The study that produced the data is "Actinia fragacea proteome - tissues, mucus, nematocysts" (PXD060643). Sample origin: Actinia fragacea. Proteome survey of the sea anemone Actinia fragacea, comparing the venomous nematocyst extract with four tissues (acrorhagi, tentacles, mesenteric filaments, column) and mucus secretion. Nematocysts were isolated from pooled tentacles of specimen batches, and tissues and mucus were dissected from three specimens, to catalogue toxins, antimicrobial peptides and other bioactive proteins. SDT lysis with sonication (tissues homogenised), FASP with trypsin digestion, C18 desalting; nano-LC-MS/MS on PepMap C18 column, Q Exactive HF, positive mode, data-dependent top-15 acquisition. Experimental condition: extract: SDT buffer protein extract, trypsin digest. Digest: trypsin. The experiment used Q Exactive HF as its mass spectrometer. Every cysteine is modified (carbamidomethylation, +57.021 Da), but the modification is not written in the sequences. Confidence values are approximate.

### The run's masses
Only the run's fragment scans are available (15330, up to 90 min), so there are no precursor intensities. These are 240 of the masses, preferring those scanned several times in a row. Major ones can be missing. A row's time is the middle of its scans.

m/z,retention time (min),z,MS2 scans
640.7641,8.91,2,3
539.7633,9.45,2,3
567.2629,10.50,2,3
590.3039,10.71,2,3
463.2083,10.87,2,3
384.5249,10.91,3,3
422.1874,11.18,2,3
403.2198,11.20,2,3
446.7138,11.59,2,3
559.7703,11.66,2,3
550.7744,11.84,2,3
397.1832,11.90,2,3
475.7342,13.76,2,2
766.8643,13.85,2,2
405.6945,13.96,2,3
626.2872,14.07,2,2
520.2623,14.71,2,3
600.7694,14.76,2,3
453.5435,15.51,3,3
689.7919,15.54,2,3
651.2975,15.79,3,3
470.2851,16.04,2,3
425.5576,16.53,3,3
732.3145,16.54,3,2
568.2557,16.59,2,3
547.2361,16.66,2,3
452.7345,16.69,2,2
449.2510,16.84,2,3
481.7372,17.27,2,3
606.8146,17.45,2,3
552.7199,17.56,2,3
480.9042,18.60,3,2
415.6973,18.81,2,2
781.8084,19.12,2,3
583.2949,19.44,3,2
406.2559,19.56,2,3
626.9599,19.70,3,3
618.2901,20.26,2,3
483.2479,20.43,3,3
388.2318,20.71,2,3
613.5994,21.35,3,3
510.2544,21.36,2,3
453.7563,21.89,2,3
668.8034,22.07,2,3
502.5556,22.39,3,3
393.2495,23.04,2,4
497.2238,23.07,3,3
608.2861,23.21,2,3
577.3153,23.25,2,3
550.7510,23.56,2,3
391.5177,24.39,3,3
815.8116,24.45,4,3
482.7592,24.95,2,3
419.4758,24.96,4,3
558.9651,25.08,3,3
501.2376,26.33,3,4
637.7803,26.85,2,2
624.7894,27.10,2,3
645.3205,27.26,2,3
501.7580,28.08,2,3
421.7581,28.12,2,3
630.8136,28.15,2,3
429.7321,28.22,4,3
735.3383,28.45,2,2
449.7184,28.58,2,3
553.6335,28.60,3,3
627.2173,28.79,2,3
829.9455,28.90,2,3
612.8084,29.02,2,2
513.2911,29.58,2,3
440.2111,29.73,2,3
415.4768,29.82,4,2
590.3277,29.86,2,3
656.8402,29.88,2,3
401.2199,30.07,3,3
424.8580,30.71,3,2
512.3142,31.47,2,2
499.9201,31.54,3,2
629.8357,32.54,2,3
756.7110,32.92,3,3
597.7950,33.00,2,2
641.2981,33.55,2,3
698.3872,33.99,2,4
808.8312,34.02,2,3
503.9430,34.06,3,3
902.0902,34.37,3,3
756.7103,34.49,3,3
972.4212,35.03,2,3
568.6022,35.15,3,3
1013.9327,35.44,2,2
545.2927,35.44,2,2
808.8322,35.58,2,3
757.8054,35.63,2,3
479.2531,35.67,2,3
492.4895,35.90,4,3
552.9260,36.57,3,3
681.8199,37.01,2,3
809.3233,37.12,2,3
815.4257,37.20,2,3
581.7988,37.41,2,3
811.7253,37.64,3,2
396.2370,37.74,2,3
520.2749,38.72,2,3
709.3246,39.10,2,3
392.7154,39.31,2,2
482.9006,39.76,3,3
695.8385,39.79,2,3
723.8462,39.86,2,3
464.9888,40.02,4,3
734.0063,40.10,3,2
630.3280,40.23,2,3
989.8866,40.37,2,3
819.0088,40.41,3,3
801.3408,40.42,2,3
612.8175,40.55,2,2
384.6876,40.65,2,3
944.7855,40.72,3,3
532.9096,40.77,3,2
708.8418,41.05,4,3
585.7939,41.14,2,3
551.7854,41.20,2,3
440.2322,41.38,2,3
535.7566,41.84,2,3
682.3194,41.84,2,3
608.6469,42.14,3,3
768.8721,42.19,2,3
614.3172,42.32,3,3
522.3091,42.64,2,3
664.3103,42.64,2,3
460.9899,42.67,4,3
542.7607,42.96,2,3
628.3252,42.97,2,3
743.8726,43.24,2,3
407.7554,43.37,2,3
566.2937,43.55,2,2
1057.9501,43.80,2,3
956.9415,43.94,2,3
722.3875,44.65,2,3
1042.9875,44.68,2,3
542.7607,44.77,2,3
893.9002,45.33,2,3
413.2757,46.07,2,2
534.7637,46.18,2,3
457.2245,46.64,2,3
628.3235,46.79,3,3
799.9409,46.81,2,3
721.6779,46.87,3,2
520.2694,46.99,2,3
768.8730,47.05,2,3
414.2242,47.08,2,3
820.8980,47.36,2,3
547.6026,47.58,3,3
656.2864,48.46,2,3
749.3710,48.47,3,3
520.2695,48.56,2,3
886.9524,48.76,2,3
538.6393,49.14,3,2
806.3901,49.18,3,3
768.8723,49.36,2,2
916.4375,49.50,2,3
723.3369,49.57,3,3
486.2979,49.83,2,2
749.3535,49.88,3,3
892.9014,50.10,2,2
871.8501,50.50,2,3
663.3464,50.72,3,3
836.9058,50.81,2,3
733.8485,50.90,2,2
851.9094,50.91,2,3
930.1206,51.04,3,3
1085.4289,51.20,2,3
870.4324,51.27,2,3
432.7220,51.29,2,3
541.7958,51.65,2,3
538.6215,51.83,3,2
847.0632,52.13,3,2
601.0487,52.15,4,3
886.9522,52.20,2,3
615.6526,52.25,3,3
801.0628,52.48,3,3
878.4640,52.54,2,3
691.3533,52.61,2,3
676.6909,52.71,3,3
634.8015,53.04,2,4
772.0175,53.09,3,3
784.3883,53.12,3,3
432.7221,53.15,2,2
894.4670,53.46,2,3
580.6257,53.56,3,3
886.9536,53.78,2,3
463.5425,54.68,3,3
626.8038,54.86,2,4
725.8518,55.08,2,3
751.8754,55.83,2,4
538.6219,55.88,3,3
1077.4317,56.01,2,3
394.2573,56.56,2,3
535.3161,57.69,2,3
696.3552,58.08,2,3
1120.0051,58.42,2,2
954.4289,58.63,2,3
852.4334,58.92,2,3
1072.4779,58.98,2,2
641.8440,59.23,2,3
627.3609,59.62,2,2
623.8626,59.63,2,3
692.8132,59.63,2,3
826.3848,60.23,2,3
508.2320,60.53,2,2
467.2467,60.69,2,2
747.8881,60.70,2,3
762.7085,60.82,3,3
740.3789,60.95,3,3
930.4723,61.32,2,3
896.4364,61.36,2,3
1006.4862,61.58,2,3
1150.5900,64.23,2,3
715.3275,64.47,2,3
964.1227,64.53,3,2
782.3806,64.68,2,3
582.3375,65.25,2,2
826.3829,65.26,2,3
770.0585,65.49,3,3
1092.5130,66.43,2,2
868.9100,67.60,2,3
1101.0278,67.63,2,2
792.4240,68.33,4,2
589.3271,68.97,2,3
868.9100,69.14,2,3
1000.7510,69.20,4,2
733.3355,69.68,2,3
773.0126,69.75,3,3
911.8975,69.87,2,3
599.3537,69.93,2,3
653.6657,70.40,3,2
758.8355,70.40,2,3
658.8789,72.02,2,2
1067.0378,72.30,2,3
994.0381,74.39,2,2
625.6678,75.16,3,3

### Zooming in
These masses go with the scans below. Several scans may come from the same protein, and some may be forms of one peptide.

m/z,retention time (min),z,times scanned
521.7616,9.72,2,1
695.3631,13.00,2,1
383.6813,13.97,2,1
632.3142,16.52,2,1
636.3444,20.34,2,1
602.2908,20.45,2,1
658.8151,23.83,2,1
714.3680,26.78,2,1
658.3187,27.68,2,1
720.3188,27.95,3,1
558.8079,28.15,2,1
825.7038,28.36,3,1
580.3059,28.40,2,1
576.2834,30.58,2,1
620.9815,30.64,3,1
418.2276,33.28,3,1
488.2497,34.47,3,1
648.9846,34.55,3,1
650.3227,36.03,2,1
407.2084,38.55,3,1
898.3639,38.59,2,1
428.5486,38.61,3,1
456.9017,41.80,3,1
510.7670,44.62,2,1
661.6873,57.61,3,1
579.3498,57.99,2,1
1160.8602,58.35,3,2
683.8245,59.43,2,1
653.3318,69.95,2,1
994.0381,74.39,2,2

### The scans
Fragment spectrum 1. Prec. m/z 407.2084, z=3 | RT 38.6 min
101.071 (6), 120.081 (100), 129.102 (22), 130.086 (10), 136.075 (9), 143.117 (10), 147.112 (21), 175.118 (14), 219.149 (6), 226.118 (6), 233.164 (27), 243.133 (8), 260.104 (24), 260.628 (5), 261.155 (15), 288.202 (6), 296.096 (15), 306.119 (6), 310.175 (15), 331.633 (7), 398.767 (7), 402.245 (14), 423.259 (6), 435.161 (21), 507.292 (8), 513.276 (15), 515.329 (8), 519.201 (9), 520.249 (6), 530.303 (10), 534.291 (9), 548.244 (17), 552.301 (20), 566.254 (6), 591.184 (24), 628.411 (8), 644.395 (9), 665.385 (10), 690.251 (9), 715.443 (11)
Fragment matches: imm F (120.08), y1-H2O (129.10), y1-NH3 (130.09), y1 (147.11), y2 (261.16), b3-H2O (306.12), b4-H2O (435.16), y4 (507.29), b5-H2O (548.24), b5 (566.25)
Match: EGHELFVFNK [90%]
From: Lethal(2) giant larvae protein homolog 1-like isoform X1 (LOC116296285, A0A6P8I5D4, Actinia tenebrosa)

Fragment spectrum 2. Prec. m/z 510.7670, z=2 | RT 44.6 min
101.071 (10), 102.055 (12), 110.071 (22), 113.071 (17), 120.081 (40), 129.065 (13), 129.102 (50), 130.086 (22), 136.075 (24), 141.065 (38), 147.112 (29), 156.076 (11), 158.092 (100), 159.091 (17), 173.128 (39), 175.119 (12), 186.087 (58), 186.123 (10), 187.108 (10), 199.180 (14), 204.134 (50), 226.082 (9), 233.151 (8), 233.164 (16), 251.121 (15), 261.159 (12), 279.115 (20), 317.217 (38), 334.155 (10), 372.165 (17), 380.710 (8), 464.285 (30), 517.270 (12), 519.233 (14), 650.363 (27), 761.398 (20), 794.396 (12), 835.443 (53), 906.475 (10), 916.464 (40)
Fragment matches: imm Q (101.07), imm F (120.08), internal-AG (129.07), y1-H2O (129.10), y1-NH3 (130.09), y1 (147.11), a2 (158.09), imm W (159.09), b2 (186.09), y2-H2O (186.12), y2-NH3 (187.11), y2 (204.13), b3-NH3 (226.08), internal-FL-CO (233.16), internal-FL (261.16), y3 (317.22), internal-WF (334.16), internal-GQW (372.17), y4 (464.29), internal-GQWF (519.23), y5 (650.36), y6-NH3 (761.40), y7 (835.44), y8 (906.48)
Match: NAGQWFLGK [99%]
From: Fumarylacetoacetate hydrolase domain-containing protein 2-like (LOC116302201, A0A6P8IKK9, Actinia tenebrosa)

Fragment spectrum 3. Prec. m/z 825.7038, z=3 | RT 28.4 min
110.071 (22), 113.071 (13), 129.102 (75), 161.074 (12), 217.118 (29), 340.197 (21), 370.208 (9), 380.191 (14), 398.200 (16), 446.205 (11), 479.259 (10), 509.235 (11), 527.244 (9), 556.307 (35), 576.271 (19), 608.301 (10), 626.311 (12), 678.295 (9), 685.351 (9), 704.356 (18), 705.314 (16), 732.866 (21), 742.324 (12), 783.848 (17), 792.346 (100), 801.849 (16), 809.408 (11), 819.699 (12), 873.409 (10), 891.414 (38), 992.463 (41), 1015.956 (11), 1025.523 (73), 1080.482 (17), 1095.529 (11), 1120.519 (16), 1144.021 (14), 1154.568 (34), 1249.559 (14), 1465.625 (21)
Fragment matches: imm H (110.07), a2 (161.07), b4 (446.21), y5 (576.27), b12++ (678.30), y6 (705.31), b13++ (742.32), b14-H2O++ (783.85), y7 (792.35), y14++ (801.85), precursor-H2O+++ (819.70), b8 (873.41), y8 (891.41), y9 (992.46), b10-NH3 (1080.48), y10 (1120.52), y20++ (1144.02), y11 (1249.56), y13 (1465.63)
Match: GMKEENALHSEEQTVSESENAR [99%]
From: Lethal(2) giant larvae protein homolog 1-like isoform X1 (LOC116296285, A0A6P8I5D4, Actinia tenebrosa)

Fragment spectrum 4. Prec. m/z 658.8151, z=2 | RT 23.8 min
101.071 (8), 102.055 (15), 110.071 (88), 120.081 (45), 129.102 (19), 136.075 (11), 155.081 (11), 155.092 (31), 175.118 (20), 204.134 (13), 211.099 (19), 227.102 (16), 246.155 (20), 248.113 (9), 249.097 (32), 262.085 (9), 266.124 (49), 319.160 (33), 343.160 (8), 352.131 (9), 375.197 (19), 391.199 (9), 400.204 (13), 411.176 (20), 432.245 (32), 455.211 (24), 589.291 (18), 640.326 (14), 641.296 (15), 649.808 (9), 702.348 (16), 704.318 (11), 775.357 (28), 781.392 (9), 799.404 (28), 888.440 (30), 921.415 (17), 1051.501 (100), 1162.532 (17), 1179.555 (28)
Fragment matches: imm Q (101.07), imm E (102.06), imm H (110.07), imm Y (136.08), y1 (175.12), y2 (246.16), b2-H2O (248.11), b2-NH3 (249.10), b2 (266.12), y3 (375.20), b3-H2O (411.18), y5 (589.29), precursor-H2O++ (649.81), y6 (704.32), y7 (775.36), y8 (888.44), y9 (1051.50), y10-NH3 (1162.53), y10 (1179.56)
Match: HQYLADVDEAR [99%]
From: Spectrin alpha chain, non-erythrocytic 1-like (LOC116308157, A0A6P8J9G7, Actinia tenebrosa)

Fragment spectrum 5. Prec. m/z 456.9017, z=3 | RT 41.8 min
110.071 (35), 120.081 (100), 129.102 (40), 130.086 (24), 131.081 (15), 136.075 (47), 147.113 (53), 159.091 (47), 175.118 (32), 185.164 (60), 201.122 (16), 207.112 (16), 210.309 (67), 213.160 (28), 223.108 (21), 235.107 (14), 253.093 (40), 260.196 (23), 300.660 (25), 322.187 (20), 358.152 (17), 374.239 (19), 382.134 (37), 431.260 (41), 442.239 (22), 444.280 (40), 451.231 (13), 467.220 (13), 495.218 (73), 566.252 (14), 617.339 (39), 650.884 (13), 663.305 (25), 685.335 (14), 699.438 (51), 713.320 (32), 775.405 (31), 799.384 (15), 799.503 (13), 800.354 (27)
Fragment matches: imm H (110.07), y1-H2O (129.10), y1-NH3 (130.09), y1 (147.11), imm W (159.09), internal-IV-CO (185.16), internal-IV (213.16), b2 (253.09), y2 (260.20), y5-NH3++ (300.66), internal-WGN (358.15), y3 (374.24), b3 (382.13), y4 (431.26), a4 (467.22), b4 (495.22), y5 (617.34), b6-H2O (663.31), y7 (775.41)
Match: HDEIVSAWGNLK [99%]
From: Spectrin alpha chain, non-erythrocytic 1-like (LOC116308157, A0A6P8J9G7, Actinia tenebrosa)

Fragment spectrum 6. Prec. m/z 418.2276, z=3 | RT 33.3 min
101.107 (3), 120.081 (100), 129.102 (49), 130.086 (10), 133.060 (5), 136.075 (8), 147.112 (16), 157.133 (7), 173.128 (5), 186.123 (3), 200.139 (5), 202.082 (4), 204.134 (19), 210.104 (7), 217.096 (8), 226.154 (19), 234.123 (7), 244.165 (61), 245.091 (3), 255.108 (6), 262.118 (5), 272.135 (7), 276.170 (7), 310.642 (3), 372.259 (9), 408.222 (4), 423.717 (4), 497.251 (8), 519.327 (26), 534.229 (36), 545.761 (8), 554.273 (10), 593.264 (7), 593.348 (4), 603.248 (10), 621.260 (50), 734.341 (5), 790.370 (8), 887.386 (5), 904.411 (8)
Fragment matches: imm K (101.11), imm F (120.08), y1-H2O (129.10), y1-NH3 (130.09), y1 (147.11), b3++ (210.10), y2-H2O (226.15), y2 (244.17), b2-NH3 (255.11), b2 (272.14), internal-FK (276.17), y3 (372.26), y4 (519.33), b4 (534.23), a5 (593.26), b5-H2O (603.25), b5 (621.26), b6 (734.34)
Match: DRFDSIFKPK [99%]
From: Translationally-controlled tumor protein homolog (LOC116291963, A0A6P8HQX1, Actinia tenebrosa)

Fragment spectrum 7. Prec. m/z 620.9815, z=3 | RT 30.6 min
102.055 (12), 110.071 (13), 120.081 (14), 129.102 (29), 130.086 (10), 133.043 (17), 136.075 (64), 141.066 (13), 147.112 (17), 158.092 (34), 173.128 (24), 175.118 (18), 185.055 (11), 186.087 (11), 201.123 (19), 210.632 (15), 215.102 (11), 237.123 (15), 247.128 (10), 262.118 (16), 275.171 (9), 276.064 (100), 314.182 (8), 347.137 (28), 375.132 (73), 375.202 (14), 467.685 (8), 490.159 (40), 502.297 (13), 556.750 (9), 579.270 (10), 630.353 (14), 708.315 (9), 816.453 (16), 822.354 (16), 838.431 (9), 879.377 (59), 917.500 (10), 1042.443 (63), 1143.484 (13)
Fragment matches: imm E (102.06), y1-H2O (129.10), y1-NH3 (130.09), y1 (147.11), a2 (158.09), b2 (186.09), y2 (275.17), y4 (502.30), y5 (630.35), y7 (816.45), y15++ (838.43), y8 (917.50)
Match: NAEDTGKDLTSVQNLQK [90%]
From: Spectrin alpha chain, non-erythrocytic 1-like (LOC116308157, A0A6P8J9G7, Actinia tenebrosa)

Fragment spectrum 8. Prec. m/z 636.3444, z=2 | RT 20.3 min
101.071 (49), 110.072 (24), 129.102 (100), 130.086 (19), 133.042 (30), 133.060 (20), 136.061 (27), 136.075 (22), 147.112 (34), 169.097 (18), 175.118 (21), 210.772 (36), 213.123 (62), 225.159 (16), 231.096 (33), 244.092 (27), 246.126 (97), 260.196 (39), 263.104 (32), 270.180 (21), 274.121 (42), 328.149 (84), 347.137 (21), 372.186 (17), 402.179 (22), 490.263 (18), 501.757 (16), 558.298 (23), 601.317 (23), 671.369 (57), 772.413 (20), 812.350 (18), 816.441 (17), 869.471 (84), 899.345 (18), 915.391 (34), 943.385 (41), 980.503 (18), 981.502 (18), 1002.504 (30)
Fragment matches: a2 (129.10), y1-NH3 (130.09), y1 (147.11), y2 (260.20), b3 (270.18), y9++ (501.76), y10++ (558.30), y5 (601.32), b7 (671.37), y7 (816.44), y9 (1002.50)
Match: GVIADSKPEDIK [99%]
From: Uncharacterized protein LOC116306284 isoform X1 (LOC116306284, A0A6P8IXN3, Actinia tenebrosa)

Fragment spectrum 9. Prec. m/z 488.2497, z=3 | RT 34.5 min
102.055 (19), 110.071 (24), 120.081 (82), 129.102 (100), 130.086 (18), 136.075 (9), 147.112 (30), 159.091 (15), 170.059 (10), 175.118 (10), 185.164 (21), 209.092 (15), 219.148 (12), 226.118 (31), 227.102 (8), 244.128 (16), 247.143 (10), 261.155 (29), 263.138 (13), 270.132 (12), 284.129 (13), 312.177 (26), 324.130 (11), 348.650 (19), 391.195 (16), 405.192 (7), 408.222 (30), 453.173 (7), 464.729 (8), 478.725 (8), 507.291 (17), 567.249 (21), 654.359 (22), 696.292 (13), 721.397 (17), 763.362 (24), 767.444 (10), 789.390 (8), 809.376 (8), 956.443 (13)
Against scan 1, this peptide measures about 243.12 Da heavier. Shared peaks include scan 1's y1, y2 and y4. Moved by the same mass: that scan's b5 to 809.38 (b7 here).
Fragment matches: imm E (102.06), imm H (110.07), imm F (120.08), y1-H2O (129.10), y1-NH3 (130.09), y1 (147.11), internal-FV-CO (219.15), b2-H2O (226.12), b2-NH3 (227.10), b2 (244.13), internal-FV (247.14), y2 (261.16), b5++ (284.13), internal-EGH (324.13), b6++ (348.65), y3-NH3 (391.20), b7++ (405.19), y3 (408.22), internal-EGHE (453.17), b8++ (478.73), y4 (507.29), b5 (567.25), y5 (654.36), b6 (696.29), y6 (767.44), b7 (809.38), b8 (956.44)
Match: DKEGHELFVFNK [99%]
From: Lethal(2) giant larvae protein homolog 1-like isoform X1 (LOC116296285, A0A6P8I5D4, Actinia tenebrosa)

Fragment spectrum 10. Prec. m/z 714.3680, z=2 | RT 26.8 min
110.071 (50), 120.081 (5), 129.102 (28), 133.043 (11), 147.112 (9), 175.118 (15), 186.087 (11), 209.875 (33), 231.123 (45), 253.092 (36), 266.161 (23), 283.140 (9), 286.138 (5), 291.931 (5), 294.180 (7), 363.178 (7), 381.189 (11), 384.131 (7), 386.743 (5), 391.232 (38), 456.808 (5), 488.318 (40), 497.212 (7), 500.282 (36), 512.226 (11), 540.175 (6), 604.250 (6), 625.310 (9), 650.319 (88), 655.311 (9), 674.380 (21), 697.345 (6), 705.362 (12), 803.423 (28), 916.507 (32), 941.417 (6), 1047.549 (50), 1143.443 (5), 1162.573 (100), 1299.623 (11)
Fragment matches: imm H (110.07), y1 (175.12), internal-HD (253.09), b2 (266.16), internal-ADV (286.14), b3-H2O (363.18), b3 (381.19), internal-HDM (384.13), y4 (488.32), internal-HDML (497.21), b4 (512.23), b5 (625.31), y11++ (650.32), y6 (674.38), precursor-H2O++ (705.36), y7 (803.42), y8 (916.51), y9 (1047.55), y10 (1162.57), y11 (1299.62)
Match: KHDMLEADVITR [99%]
From: Spectrin alpha chain, non-erythrocytic 1-like (LOC116308157, A0A6P8J9G7, Actinia tenebrosa)

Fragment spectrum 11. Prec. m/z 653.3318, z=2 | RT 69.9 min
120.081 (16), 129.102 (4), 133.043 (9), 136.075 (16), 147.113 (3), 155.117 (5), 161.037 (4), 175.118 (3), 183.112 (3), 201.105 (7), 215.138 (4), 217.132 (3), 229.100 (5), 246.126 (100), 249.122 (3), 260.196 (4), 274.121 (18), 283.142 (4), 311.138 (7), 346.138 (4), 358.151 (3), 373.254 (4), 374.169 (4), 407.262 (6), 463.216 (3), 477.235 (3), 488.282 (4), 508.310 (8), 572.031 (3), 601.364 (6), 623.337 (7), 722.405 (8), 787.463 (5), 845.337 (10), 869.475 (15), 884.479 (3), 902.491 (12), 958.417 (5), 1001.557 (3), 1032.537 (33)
Fragment matches: imm F (120.08), y1-H2O (129.10), a1 (133.04), imm Y (136.08), y1 (147.11), a2 (246.13), internal-TF (249.12), y2 (260.20), b2 (274.12), internal-YF-CO (283.14), internal-YF (311.14), y3 (407.26), internal-FVDT (463.22), internal-DTFL (477.24), y4 (508.31), y5 (623.34), y6 (722.41), y7 (869.48), y8 (1032.54)
Match: CIYFVDTFLK [99%]
From: Lethal(2) giant larvae protein homolog 1-like isoform X1 (LOC116296285, A0A6P8I5D4, Actinia tenebrosa)
Apparently also in the isolation window: GHYTEGAELVDSVLDVVR (3+, m/z 653.67): y1 (175.12), b3 (358.15), y3 (373.25), y4 (488.28), y5 (601.36), y7 (787.46), b8 (845.34), y8 (902.49), b9 (958.42), y9 (1001.56)

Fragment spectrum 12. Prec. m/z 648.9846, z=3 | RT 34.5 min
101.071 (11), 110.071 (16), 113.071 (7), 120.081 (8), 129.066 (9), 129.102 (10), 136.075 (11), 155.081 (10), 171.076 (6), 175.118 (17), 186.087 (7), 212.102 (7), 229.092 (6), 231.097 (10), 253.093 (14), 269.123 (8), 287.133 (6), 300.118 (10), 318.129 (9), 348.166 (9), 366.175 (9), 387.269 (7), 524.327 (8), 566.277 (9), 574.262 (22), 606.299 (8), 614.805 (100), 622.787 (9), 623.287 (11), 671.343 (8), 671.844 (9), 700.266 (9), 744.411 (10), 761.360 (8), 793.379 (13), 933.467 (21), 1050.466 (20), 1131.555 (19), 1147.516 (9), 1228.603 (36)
Fragment matches: a2 (101.07), imm H (110.07), b2 (129.07), imm Y (136.08), internal-PG (155.08), y1 (175.12), b3 (186.09), internal-PGG (212.10), internal-TE (231.10), b4-H2O (269.12), b4 (287.13), internal-STE-H2O (300.12), internal-STE (318.13), y3 (387.27), y4 (524.33), y11++ (566.28), y18+++ (606.30), y12++ (614.81), y13++ (671.34), y13++ iso1 (671.84), y6 (744.41), y11 (1131.56), y12 (1228.60)
Match: GAGTSTEIPGGGSEGYHVLR [99%]
From: Golgi reassembly-stacking protein 2-like (LOC116288756, A0A6P8H7J2, Actinia tenebrosa)

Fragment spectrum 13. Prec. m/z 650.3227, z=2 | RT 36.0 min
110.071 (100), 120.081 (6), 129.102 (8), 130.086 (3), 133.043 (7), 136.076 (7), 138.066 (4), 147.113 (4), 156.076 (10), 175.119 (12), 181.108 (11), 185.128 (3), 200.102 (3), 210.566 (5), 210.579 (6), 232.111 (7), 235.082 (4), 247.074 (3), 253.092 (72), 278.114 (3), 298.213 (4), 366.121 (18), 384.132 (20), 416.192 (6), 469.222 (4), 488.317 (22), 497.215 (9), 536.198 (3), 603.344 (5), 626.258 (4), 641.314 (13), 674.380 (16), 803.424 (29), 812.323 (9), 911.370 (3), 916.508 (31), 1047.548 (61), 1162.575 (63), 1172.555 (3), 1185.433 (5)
Compared with scan 10, this peptide measures about 128.09 Da lighter. Shared peaks include scan 10's y1, y4, y6, y7, y8, y9 and y10. Moved by the same mass: that scan's b3 to 253.09 (b2 here), b4 to 384.13 (b3 here), b5 to 497.22 (b4 here).
Fragment matches: imm H (110.07), y1 (175.12), b2-H2O (235.08), internal-DM (247.07), b2 (253.09), b3-H2O (366.12), b3 (384.13), a4 (469.22), y4 (488.32), b4 (497.22), y5 (603.34), b5 (626.26), precursor-H2O++ (641.31), y6 (674.38), y7 (803.42), b7 (812.32), y8 (916.51), y9 (1047.55), y10 (1162.58)
Match: HDMLEADVITR [99%]
From: Spectrin alpha chain, non-erythrocytic 1-like (LOC116308157, A0A6P8J9G7, Actinia tenebrosa)

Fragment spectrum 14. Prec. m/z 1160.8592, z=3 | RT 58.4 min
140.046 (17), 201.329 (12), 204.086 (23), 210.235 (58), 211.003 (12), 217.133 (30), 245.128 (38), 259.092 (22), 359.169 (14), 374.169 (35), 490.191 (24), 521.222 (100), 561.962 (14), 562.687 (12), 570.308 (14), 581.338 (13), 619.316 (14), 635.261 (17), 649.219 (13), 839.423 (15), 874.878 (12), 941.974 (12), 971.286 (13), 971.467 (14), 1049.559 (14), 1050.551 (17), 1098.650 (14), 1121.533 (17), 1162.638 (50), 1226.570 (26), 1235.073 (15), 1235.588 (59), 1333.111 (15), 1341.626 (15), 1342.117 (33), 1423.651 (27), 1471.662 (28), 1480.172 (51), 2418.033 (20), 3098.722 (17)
Fragment matches: no assignments
Match: no reliable match

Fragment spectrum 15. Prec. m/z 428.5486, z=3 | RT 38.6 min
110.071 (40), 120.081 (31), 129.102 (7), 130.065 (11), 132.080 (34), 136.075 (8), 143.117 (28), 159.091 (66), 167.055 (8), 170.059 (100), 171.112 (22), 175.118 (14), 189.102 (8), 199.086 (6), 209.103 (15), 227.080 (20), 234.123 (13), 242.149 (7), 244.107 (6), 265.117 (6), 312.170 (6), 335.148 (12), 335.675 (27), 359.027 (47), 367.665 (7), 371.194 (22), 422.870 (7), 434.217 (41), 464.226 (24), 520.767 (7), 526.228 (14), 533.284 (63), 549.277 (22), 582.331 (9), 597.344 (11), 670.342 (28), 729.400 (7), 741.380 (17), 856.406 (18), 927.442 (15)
Fragment matches: imm H (110.07), internal-GL-CO (143.12), imm W (159.09), internal-GL (171.11), y1 (175.12), internal-AH (209.10), internal-GLA (242.15), b2 (244.11), y2 (335.15), y5++ (335.68), y6++ (371.19), precursor-NH3+++ (422.87), y3 (434.22), y8++ (464.23), y9++ (520.77), y4 (533.28), y10++ (549.28), y5 (670.34), y6 (741.38), y7 (856.41), y8 (927.44)
Match: WGLADAHVVCR [99%]
From: Deleted in malignant brain tumors 1 protein-like isoform X1 (LOC116300431, A0A6P8IAJ2, Actinia tenebrosa)

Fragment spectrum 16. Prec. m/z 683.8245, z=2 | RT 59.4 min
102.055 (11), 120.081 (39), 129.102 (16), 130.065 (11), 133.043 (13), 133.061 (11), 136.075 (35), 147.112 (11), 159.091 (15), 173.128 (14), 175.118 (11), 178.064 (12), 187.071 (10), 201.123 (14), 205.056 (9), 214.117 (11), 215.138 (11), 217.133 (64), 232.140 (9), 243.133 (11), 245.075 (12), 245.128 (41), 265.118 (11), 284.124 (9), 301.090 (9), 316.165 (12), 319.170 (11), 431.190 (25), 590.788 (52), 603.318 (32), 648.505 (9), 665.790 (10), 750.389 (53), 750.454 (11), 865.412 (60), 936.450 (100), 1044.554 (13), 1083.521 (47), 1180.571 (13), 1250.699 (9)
Fragment matches: imm F (120.08), internal-LS-CO (173.13), y1 (175.12), b2 (187.07), internal-LS (201.12), internal-PF-CO (217.13), y2 (232.14), internal-PF (245.13), b3 (284.12), internal-PFA (316.17), y3 (319.17), b4 (431.19), y11++ (590.79), y6 (603.32), y7 (750.39), y8 (865.41), y9 (936.45), y10 (1083.52), y11 (1180.57)
Match: ADPFADFGNLSGR [99%]
From: Auxilin (LOC116302836, A0A6P8INY6, Actinia tenebrosa)

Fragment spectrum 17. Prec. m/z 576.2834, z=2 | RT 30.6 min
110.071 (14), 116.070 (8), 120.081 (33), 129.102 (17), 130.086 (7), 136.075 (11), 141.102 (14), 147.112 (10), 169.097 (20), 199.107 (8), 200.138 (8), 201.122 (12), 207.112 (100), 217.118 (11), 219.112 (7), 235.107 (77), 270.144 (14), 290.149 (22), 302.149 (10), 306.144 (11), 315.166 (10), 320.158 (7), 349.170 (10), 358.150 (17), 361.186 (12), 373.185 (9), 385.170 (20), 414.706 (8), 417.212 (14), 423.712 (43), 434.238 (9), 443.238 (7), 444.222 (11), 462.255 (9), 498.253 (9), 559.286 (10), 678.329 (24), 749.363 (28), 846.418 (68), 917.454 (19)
Fragment matches: imm F (120.08), y1-H2O (129.10), y1-NH3 (130.09), internal-AP-CO (141.10), y1 (147.11), internal-AP (169.10), internal-IS (201.12), a2 (207.11), internal-FA (219.11), b2 (235.11), internal-PAT (270.14), b3 (306.14), y3 (349.17), internal-PATD (385.17), y8-H2O++ (414.71), y8++ (423.71), y4 (462.26), internal-PATDI (498.25), y6 (678.33), y7 (749.36), y8 (846.42), y9 (917.45)
Match: SFAPATDISDK [99%]
From: Spectrin alpha chain, non-erythrocytic 1-like (LOC116308157, A0A6P8J9G7, Actinia tenebrosa)

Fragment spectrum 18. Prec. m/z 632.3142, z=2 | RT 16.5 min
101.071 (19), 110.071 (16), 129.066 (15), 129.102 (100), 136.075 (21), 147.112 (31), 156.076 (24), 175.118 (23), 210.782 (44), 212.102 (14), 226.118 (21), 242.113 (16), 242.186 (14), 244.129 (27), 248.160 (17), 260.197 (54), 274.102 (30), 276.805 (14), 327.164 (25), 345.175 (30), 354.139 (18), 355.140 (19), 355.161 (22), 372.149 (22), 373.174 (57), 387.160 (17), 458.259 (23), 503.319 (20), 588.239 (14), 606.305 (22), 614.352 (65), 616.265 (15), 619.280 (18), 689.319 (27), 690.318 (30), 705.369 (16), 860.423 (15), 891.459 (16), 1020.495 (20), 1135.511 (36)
Fragment matches: imm Q (101.07), y1-H2O (129.10), y1 (147.11), b2-H2O (226.12), b2 (244.13), y2 (248.16), a3 (345.18), b3-H2O (355.16), b3 (373.17), y5 (606.31), y6 (705.37), y7 (891.46), y8 (1020.50), y9 (1135.51)
Match: KDEWVQETTK [99%]
From: Vinculin (LOC116293823, A0A6P8HPZ5, Actinia tenebrosa)

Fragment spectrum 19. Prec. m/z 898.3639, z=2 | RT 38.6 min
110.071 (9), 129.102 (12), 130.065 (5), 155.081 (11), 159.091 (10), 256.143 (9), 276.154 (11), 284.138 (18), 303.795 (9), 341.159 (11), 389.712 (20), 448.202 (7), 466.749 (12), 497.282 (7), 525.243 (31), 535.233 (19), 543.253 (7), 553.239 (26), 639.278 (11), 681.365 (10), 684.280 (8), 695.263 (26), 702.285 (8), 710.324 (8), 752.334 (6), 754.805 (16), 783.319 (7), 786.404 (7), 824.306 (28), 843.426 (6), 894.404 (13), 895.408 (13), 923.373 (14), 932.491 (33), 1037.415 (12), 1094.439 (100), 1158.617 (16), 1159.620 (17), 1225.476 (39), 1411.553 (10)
Fragment matches: y1-H2O (129.10), internal-GP (155.08), imm W (159.09), internal-PW-CO (256.14), y2 (276.15), internal-PW (284.14), internal-GPW (341.16), y4 (448.20), y5 (535.23), b5-H2O (553.24), b6-H2O (684.28), y6 (695.26), b6 (702.29), y13++ (754.81), y14++ (783.32), y7 (824.31), y8 (923.37), y9 (1037.42), y10 (1094.44), y11 (1225.48), y12 (1411.55)
Match: ETGPWMGNVECSGN(+0.98)EK [95%]
From: Deleted in malignant brain tumors 1 protein-like isoform X1 (LOC116300431, A0A6P8IAJ2, Actinia tenebrosa)

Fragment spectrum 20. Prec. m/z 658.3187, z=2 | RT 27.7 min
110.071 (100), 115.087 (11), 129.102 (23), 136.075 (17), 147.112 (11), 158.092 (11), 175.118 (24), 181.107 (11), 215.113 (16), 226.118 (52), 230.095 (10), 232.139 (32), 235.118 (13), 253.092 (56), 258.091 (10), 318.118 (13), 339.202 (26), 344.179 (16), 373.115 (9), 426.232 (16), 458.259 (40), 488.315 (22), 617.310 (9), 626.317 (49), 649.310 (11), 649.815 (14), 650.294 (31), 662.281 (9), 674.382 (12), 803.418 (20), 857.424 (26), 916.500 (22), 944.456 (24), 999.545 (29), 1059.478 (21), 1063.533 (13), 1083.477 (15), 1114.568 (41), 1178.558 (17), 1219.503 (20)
Against scan 13, the neutral mass is about 15.99 Da heavier. Shared peaks include scan 13's b2, y1, y4, y6, y7 and y8. Shifted by that mass: that scan's y9 to 1063.53, y10 to 1178.56.
Fragment matches: imm H (110.07), y1-NH3 (158.09), y1 (175.12), b2 (253.09), y4 (488.32), precursor-CH4SO++ (626.32), precursor-H2O++ (649.31), precursor-H2O++ iso1 (649.82), y6 (674.38), y7 (803.42), y8 (916.50), y9 (1063.53), y10-CH4SO (1114.57), y10 (1178.56)
Match: HDM(+15.99)LEADVITR [99%]
From: Spectrin alpha chain, non-erythrocytic 1-like (LOC116308157, A0A6P8J9G7, Actinia tenebrosa)

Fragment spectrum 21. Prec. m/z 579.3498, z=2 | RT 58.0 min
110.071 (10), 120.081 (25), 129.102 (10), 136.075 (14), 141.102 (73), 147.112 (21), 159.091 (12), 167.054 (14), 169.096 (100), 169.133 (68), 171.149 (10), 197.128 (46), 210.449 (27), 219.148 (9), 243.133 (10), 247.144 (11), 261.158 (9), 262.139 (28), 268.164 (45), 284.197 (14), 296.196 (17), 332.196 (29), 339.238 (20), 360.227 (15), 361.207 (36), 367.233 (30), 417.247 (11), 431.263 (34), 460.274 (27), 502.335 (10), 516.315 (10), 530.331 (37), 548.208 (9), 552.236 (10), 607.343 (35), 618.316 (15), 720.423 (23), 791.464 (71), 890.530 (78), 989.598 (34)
Fragment matches: imm F (120.08), y1-H2O (129.10), a2 (141.10), y1 (147.11), b2 (169.10), internal-PV-CO (169.13), internal-PV (197.13), internal-FV-CO (219.15), internal-FV (247.14), internal-IF (261.16), y2 (262.14), b3 (268.16), internal-VAI (284.20), internal-PVV (296.20), internal-AIF (332.20), a4 (339.24), internal-IFV (360.23), y3 (361.21), b4 (367.23), internal-VAIF (431.26), y4 (460.27), y5 (607.34), y6 (720.42), y7 (791.46), y8 (890.53), y9 (989.60)
Match: APVVAIFVVDK [99%]
From: Lethal(2) giant larvae protein homolog 1-like isoform X1 (LOC116296285, A0A6P8I5D4, Actinia tenebrosa)

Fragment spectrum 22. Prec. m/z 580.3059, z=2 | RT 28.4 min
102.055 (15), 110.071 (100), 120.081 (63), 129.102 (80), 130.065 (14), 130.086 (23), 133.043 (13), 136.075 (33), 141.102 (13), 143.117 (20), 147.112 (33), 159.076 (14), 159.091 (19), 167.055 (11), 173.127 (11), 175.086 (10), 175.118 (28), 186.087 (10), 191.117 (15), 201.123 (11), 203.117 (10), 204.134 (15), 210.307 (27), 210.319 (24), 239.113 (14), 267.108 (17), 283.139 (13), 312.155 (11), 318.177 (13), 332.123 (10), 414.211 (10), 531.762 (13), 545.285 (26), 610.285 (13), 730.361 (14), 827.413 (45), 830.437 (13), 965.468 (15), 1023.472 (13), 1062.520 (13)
Fragment matches: no assignments
Match: no reliable match

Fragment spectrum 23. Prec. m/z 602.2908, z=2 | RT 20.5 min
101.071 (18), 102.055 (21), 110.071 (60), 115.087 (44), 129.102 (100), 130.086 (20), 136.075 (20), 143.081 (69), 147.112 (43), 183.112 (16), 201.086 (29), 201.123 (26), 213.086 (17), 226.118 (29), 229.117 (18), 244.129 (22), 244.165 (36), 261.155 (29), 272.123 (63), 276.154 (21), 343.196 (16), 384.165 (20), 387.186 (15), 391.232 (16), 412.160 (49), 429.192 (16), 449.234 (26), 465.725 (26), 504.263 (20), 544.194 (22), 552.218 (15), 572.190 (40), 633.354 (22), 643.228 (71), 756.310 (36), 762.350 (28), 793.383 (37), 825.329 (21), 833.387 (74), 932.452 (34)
Fragment matches: imm E (102.06), a2 (115.09), y1-H2O (129.10), y1-NH3 (130.09), b2 (143.08), y1 (147.11), a3 (244.13), b3 (272.12), y2 (276.15), y3-H2O (387.19), y4 (504.26), y6 (762.35), y7 (833.39), y8 (932.45)
Match: AAEVAEEVEEK [99%]
From: Lethal(2) giant larvae protein homolog 1-like isoform X1 (LOC116296285, A0A6P8I5D4, Actinia tenebrosa)

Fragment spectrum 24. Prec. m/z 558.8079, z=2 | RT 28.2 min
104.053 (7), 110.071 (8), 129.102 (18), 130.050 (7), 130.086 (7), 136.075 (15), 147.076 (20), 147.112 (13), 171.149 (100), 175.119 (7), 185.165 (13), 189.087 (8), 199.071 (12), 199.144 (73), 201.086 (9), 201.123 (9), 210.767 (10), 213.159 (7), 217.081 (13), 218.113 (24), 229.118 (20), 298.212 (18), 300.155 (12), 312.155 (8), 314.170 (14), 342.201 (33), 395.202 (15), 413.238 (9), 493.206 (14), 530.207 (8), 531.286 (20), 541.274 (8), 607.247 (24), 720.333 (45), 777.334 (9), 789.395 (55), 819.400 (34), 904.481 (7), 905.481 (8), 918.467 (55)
Fragment matches: y1-H2O (129.10), y1-NH3 (130.09), y1 (147.11), a2 (171.15), internal-VI-CO (185.17), b2 (199.14), internal-VI (213.16), b3 (298.21), y4 (493.21), y5 (607.25), y6 (720.33), y7 (819.40), y8 (918.47)
Match: VVVVINCGEK [99%]
From: Spectrin alpha chain, non-erythrocytic 1-like (LOC116308157, A0A6P8J9G7, Actinia tenebrosa)

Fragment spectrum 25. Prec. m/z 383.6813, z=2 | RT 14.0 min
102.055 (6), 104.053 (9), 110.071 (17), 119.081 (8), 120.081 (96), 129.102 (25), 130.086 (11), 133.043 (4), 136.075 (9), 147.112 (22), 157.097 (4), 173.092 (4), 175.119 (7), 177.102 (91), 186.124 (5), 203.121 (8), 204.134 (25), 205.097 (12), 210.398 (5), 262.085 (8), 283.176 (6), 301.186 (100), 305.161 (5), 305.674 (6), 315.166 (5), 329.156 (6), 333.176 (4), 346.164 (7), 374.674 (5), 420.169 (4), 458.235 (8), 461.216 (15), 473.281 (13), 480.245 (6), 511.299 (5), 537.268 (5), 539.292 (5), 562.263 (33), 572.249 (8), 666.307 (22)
Fragment matches: imm F (120.08), y1-H2O (129.10), y1-NH3 (130.09), imm C(cam) (133.04), y1 (147.11), a2 (177.10), y2-H2O (186.12), y2 (204.13), b2 (205.10), internal-TC (262.09), y3-H2O (283.18), y3 (301.19), y6-H2O++ (346.16), precursor-H2O++ (374.67), y4 (461.22), y5 (562.26)
Match: GFTCPGK [99%]
From: Lethal(2) giant larvae protein homolog 1-like isoform X1 (LOC116296285, A0A6P8I5D4, Actinia tenebrosa)

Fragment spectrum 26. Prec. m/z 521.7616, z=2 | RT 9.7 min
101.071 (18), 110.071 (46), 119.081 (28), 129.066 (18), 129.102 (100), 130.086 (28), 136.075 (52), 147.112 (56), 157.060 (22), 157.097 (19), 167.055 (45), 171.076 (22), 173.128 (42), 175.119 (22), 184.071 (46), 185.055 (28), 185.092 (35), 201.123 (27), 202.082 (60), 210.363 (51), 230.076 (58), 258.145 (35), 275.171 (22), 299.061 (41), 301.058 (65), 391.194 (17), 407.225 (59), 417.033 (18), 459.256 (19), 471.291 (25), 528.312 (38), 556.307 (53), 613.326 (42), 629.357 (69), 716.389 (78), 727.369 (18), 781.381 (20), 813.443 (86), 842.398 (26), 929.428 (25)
Fragment matches: imm Q (101.07), y1-H2O (129.10), y1-NH3 (130.09), y1 (147.11), a2 (173.13), b2 (201.12), y2-NH3 (258.15), y2 (275.17), y4 (459.26), y5 (556.31), y6 (613.33), y7 (727.37), y8 (842.40), y9 (929.43)
Match: LSDNGPPSQK [99%]
From: Fructose-1,6-bisphosphatase isozyme 2 (LOC116299279, A0A6P8I5E0, Actinia tenebrosa)

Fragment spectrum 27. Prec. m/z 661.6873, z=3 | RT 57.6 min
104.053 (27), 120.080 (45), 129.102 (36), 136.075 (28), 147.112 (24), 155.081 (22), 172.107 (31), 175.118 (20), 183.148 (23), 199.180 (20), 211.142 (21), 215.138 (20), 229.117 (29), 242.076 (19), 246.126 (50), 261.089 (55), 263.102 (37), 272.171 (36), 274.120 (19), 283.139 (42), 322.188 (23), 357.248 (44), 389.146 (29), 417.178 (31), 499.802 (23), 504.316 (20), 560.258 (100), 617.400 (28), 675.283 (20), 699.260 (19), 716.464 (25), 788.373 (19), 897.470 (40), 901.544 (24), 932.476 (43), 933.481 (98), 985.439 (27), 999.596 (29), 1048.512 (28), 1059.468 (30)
Fragment matches: imm F (120.08), y1-H2O (129.10), y1 (147.11), internal-PGQ (283.14), y3 (357.25), y9++ (499.80), y4 (504.32), y5 (617.40), y6 (716.46), y8 (901.54), b9 (985.44)
Match: GNNNHFTISPGQVIFPIK [90%]
From: Uncharacterized protein LOC116306284 isoform X1 (LOC116306284, A0A6P8IXN3, Actinia tenebrosa)

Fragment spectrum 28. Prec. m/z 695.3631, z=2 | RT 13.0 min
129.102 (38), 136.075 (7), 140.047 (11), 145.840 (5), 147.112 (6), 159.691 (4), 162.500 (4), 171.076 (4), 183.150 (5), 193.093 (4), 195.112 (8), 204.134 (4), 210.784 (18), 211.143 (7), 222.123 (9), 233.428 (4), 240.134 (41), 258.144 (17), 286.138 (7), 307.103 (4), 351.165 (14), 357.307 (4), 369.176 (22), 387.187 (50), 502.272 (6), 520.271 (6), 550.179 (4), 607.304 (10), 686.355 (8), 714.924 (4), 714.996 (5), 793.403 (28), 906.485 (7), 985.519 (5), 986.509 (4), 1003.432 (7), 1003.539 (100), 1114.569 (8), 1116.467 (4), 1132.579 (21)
Fragment matches: y1-H2O (129.10), y1 (147.11), internal-PL-CO (183.15), y2 (204.13), internal-PL (211.14), b2-H2O (240.13), b2 (258.14), b3-H2O (369.18), b3 (387.19), y10++ (502.27), y5 (520.27), y6 (607.30), precursor-H2O++ (686.36), y8 (793.40), y9 (906.49), y10-H2O (985.52), y10-NH3 (986.51), y10 (1003.54), y11-H2O (1114.57), y11 (1132.58)
Match: EKEPLVSSTNTGK [99%]
From: Spectrin alpha chain, non-erythrocytic 1-like (LOC116308157, A0A6P8J9G7, Actinia tenebrosa)

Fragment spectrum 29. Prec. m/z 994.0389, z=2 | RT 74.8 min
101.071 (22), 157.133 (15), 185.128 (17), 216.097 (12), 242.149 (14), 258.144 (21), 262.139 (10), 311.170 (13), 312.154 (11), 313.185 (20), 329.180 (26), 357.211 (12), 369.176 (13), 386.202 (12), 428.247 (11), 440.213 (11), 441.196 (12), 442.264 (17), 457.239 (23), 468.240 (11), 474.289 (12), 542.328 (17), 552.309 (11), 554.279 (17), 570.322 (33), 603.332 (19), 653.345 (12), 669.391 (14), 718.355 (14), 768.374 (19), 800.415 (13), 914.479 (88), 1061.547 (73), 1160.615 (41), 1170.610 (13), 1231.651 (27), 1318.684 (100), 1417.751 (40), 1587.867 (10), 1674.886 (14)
Fragment matches: imm Q (101.07), a2 (157.13), b2 (185.13), internal-QS (216.10), internal-LQ (242.15), internal-SGL (258.14), y2 (262.14), internal-LQS-H2O (311.17), internal-PVD (312.15), b3 (313.19), internal-LQS (329.18), internal-SGLV (357.21), internal-LQSG (386.20), b5-NH3 (440.21), internal-PVDE (441.20), b5 (457.24), y4 (474.29), a6 (542.33), b6-H2O (552.31), internal-PVDEL (554.28), b6 (570.32), y5 (603.33), internal-PVDELV (653.35), b7 (669.39), y6 (718.36), y8 (914.48), y9 (1061.55), y10 (1160.62), y11 (1231.65), y12 (1318.68), y13 (1417.75), y15 (1587.87), y16 (1674.89)
Match: ALQSGLVSAVFPVDELVN(+0.98)K [99%]
From: Enoyl-CoA hydratase, mitochondrial (LOC116298439, A0A6P8IBE5, Actinia tenebrosa)

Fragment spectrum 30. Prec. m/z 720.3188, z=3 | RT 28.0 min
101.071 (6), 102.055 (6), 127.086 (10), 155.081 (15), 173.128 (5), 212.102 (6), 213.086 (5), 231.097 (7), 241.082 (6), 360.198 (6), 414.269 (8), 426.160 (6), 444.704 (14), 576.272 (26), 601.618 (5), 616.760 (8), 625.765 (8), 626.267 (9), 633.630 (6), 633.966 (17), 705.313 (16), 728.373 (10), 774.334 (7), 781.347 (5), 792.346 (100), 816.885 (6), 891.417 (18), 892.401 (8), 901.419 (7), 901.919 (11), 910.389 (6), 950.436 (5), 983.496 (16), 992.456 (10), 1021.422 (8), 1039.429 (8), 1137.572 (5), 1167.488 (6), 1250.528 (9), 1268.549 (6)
Against scan 3, this peptide measures about 316.16 Da lighter. Shared peaks include that scan's y5, y6, y7, y8 and y9.
Fragment matches: imm Q (101.07), a1 (102.06), a2 (231.10), b2-H2O (241.08), y3 (360.20), b4-H2O (426.16), y5 (576.27), b11-H2O++ (625.77), b11-H2O++ iso1 (626.27), y6 (705.31), y7-H2O (774.33), b7 (781.35), y7 (792.35), y8 (891.42), b8 (910.39), y9 (992.46), b9-H2O (1021.42), b9 (1039.43), b10 (1167.49), b11-H2O (1250.53)
Match: EENALHSEEQTVSESENAR [99%]
From: Lethal(2) giant larvae protein homolog 1-like isoform X1 (LOC116296285, A0A6P8I5D4, Actinia tenebrosa)

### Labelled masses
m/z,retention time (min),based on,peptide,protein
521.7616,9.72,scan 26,LSDNGPPSQK,"Fructose-1,6-bisphosphatase isozyme 2 (A0A6P8I5E0)"
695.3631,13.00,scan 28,EKEPLVSSTNTGK,"Spectrin alpha chain, non-erythrocytic 1-like (A0A6P8J9G7)"
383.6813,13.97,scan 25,GFTCPGK,Lethal(2) giant larvae protein homolog 1-like isoform X1 (A0A6P8I5D4)
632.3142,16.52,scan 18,KDEWVQETTK,Vinculin (A0A6P8HPZ5)
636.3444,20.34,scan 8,GVIADSKPEDIK,Uncharacterized protein LOC116306284 isoform X1 (A0A6P8IXN3)
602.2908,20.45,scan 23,AAEVAEEVEEK,Lethal(2) giant larvae protein homolog 1-like isoform X1 (A0A6P8I5D4)
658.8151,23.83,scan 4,HQYLADVDEAR,"Spectrin alpha chain, non-erythrocytic 1-like (A0A6P8J9G7)"
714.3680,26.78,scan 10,KHDMLEADVITR,"Spectrin alpha chain, non-erythrocytic 1-like (A0A6P8J9G7)"
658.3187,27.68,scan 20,HDM(+15.99)LEADVITR,"Spectrin alpha chain, non-erythrocytic 1-like (A0A6P8J9G7)"
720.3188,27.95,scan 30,EENALHSEEQTVSESENAR,Lethal(2) giant larvae protein homolog 1-like isoform X1 (A0A6P8I5D4)
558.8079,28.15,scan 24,VVVVINCGEK,"Spectrin alpha chain, non-erythrocytic 1-like (A0A6P8J9G7)"
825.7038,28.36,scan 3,GMKEENALHSEEQTVSESENAR,Lethal(2) giant larvae protein homolog 1-like isoform X1 (A0A6P8I5D4)
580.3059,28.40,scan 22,unknown,-
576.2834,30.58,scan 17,SFAPATDISDK,"Spectrin alpha chain, non-erythrocytic 1-like (A0A6P8J9G7)"
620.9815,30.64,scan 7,NAEDTGKDLTSVQNLQK,"Spectrin alpha chain, non-erythrocytic 1-like (A0A6P8J9G7)"
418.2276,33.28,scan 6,DRFDSIFKPK,Translationally-controlled tumor protein homolog (A0A6P8HQX1)
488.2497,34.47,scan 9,DKEGHELFVFNK,Lethal(2) giant larvae protein homolog 1-like isoform X1 (A0A6P8I5D4)
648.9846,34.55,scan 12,GAGTSTEIPGGGSEGYHVLR,Golgi reassembly-stacking protein 2-like (A0A6P8H7J2)
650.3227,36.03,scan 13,HDMLEADVITR,"Spectrin alpha chain, non-erythrocytic 1-like (A0A6P8J9G7)"
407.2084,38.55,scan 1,EGHELFVFNK,Lethal(2) giant larvae protein homolog 1-like isoform X1 (A0A6P8I5D4)
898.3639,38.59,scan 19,ETGPWMGNVECSGN(+0.98)EK,Deleted in malignant brain tumors 1 protein-like isoform X1 (A0A6P8IAJ2)
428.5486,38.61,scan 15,WGLADAHVVCR,Deleted in malignant brain tumors 1 protein-like isoform X1 (A0A6P8IAJ2)
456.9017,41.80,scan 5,HDEIVSAWGNLK,"Spectrin alpha chain, non-erythrocytic 1-like (A0A6P8J9G7)"
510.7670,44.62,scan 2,NAGQWFLGK,Fumarylacetoacetate hydrolase domain-containing protein 2-like (A0A6P8IKK9)
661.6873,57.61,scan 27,GNNNHFTISPGQVIFPIK,Uncharacterized protein LOC116306284 isoform X1 (A0A6P8IXN3)
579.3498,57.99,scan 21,APVVAIFVVDK,Lethal(2) giant larvae protein homolog 1-like isoform X1 (A0A6P8I5D4)
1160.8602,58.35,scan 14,unknown,-
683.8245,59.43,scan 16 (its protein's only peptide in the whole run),ADPFADFGNLSGR,Auxilin (A0A6P8INY6) (rests on one peptide)
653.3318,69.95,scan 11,CIYFVDTFLK,Lethal(2) giant larvae protein homolog 1-like isoform X1 (A0A6P8I5D4)
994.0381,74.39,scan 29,ALQSGLVSAVFPVDELVN(+0.98)K,"Enoyl-CoA hydratase, mitochondrial (A0A6P8IBE5)"

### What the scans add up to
- Scans 1, 3, 9, 11, 21, 23, 25 and 30: 8 peptides of Lethal(2) giant larvae protein homolog 1-like isoform X1 (LOC116296285, A0A6P8I5D4, Actinia tenebrosa). These scans cover residues 19-30, 703-712, 761-771, 997-1007, 1074-1095 and 1168-1174 of its 1192 residues.
- Scans 4, 5, 7, 10, 13, 17, 20, 24 and 28: 8 peptides of Spectrin alpha chain, non-erythrocytic 1-like (LOC116308157, A0A6P8J9G7, Actinia tenebrosa). These scans cover residues 339-350, 705-733, 805-817, 896-906, 961-971 and 1766-1775 of its 2414 residues.
- Scans 8 and 27: 2 peptides of Uncharacterized protein LOC116306284 isoform X1 (LOC116306284, A0A6P8IXN3, Actinia tenebrosa). These scans cover residues 208-225 and 257-268 of its 408 residues.
- Scans 15 and 19: 2 peptides of Deleted in malignant brain tumors 1 protein-like isoform X1 (LOC116300431, A0A6P8IAJ2, Actinia tenebrosa). These scans cover residues 599-609 and 737-752 of its 1194 residues.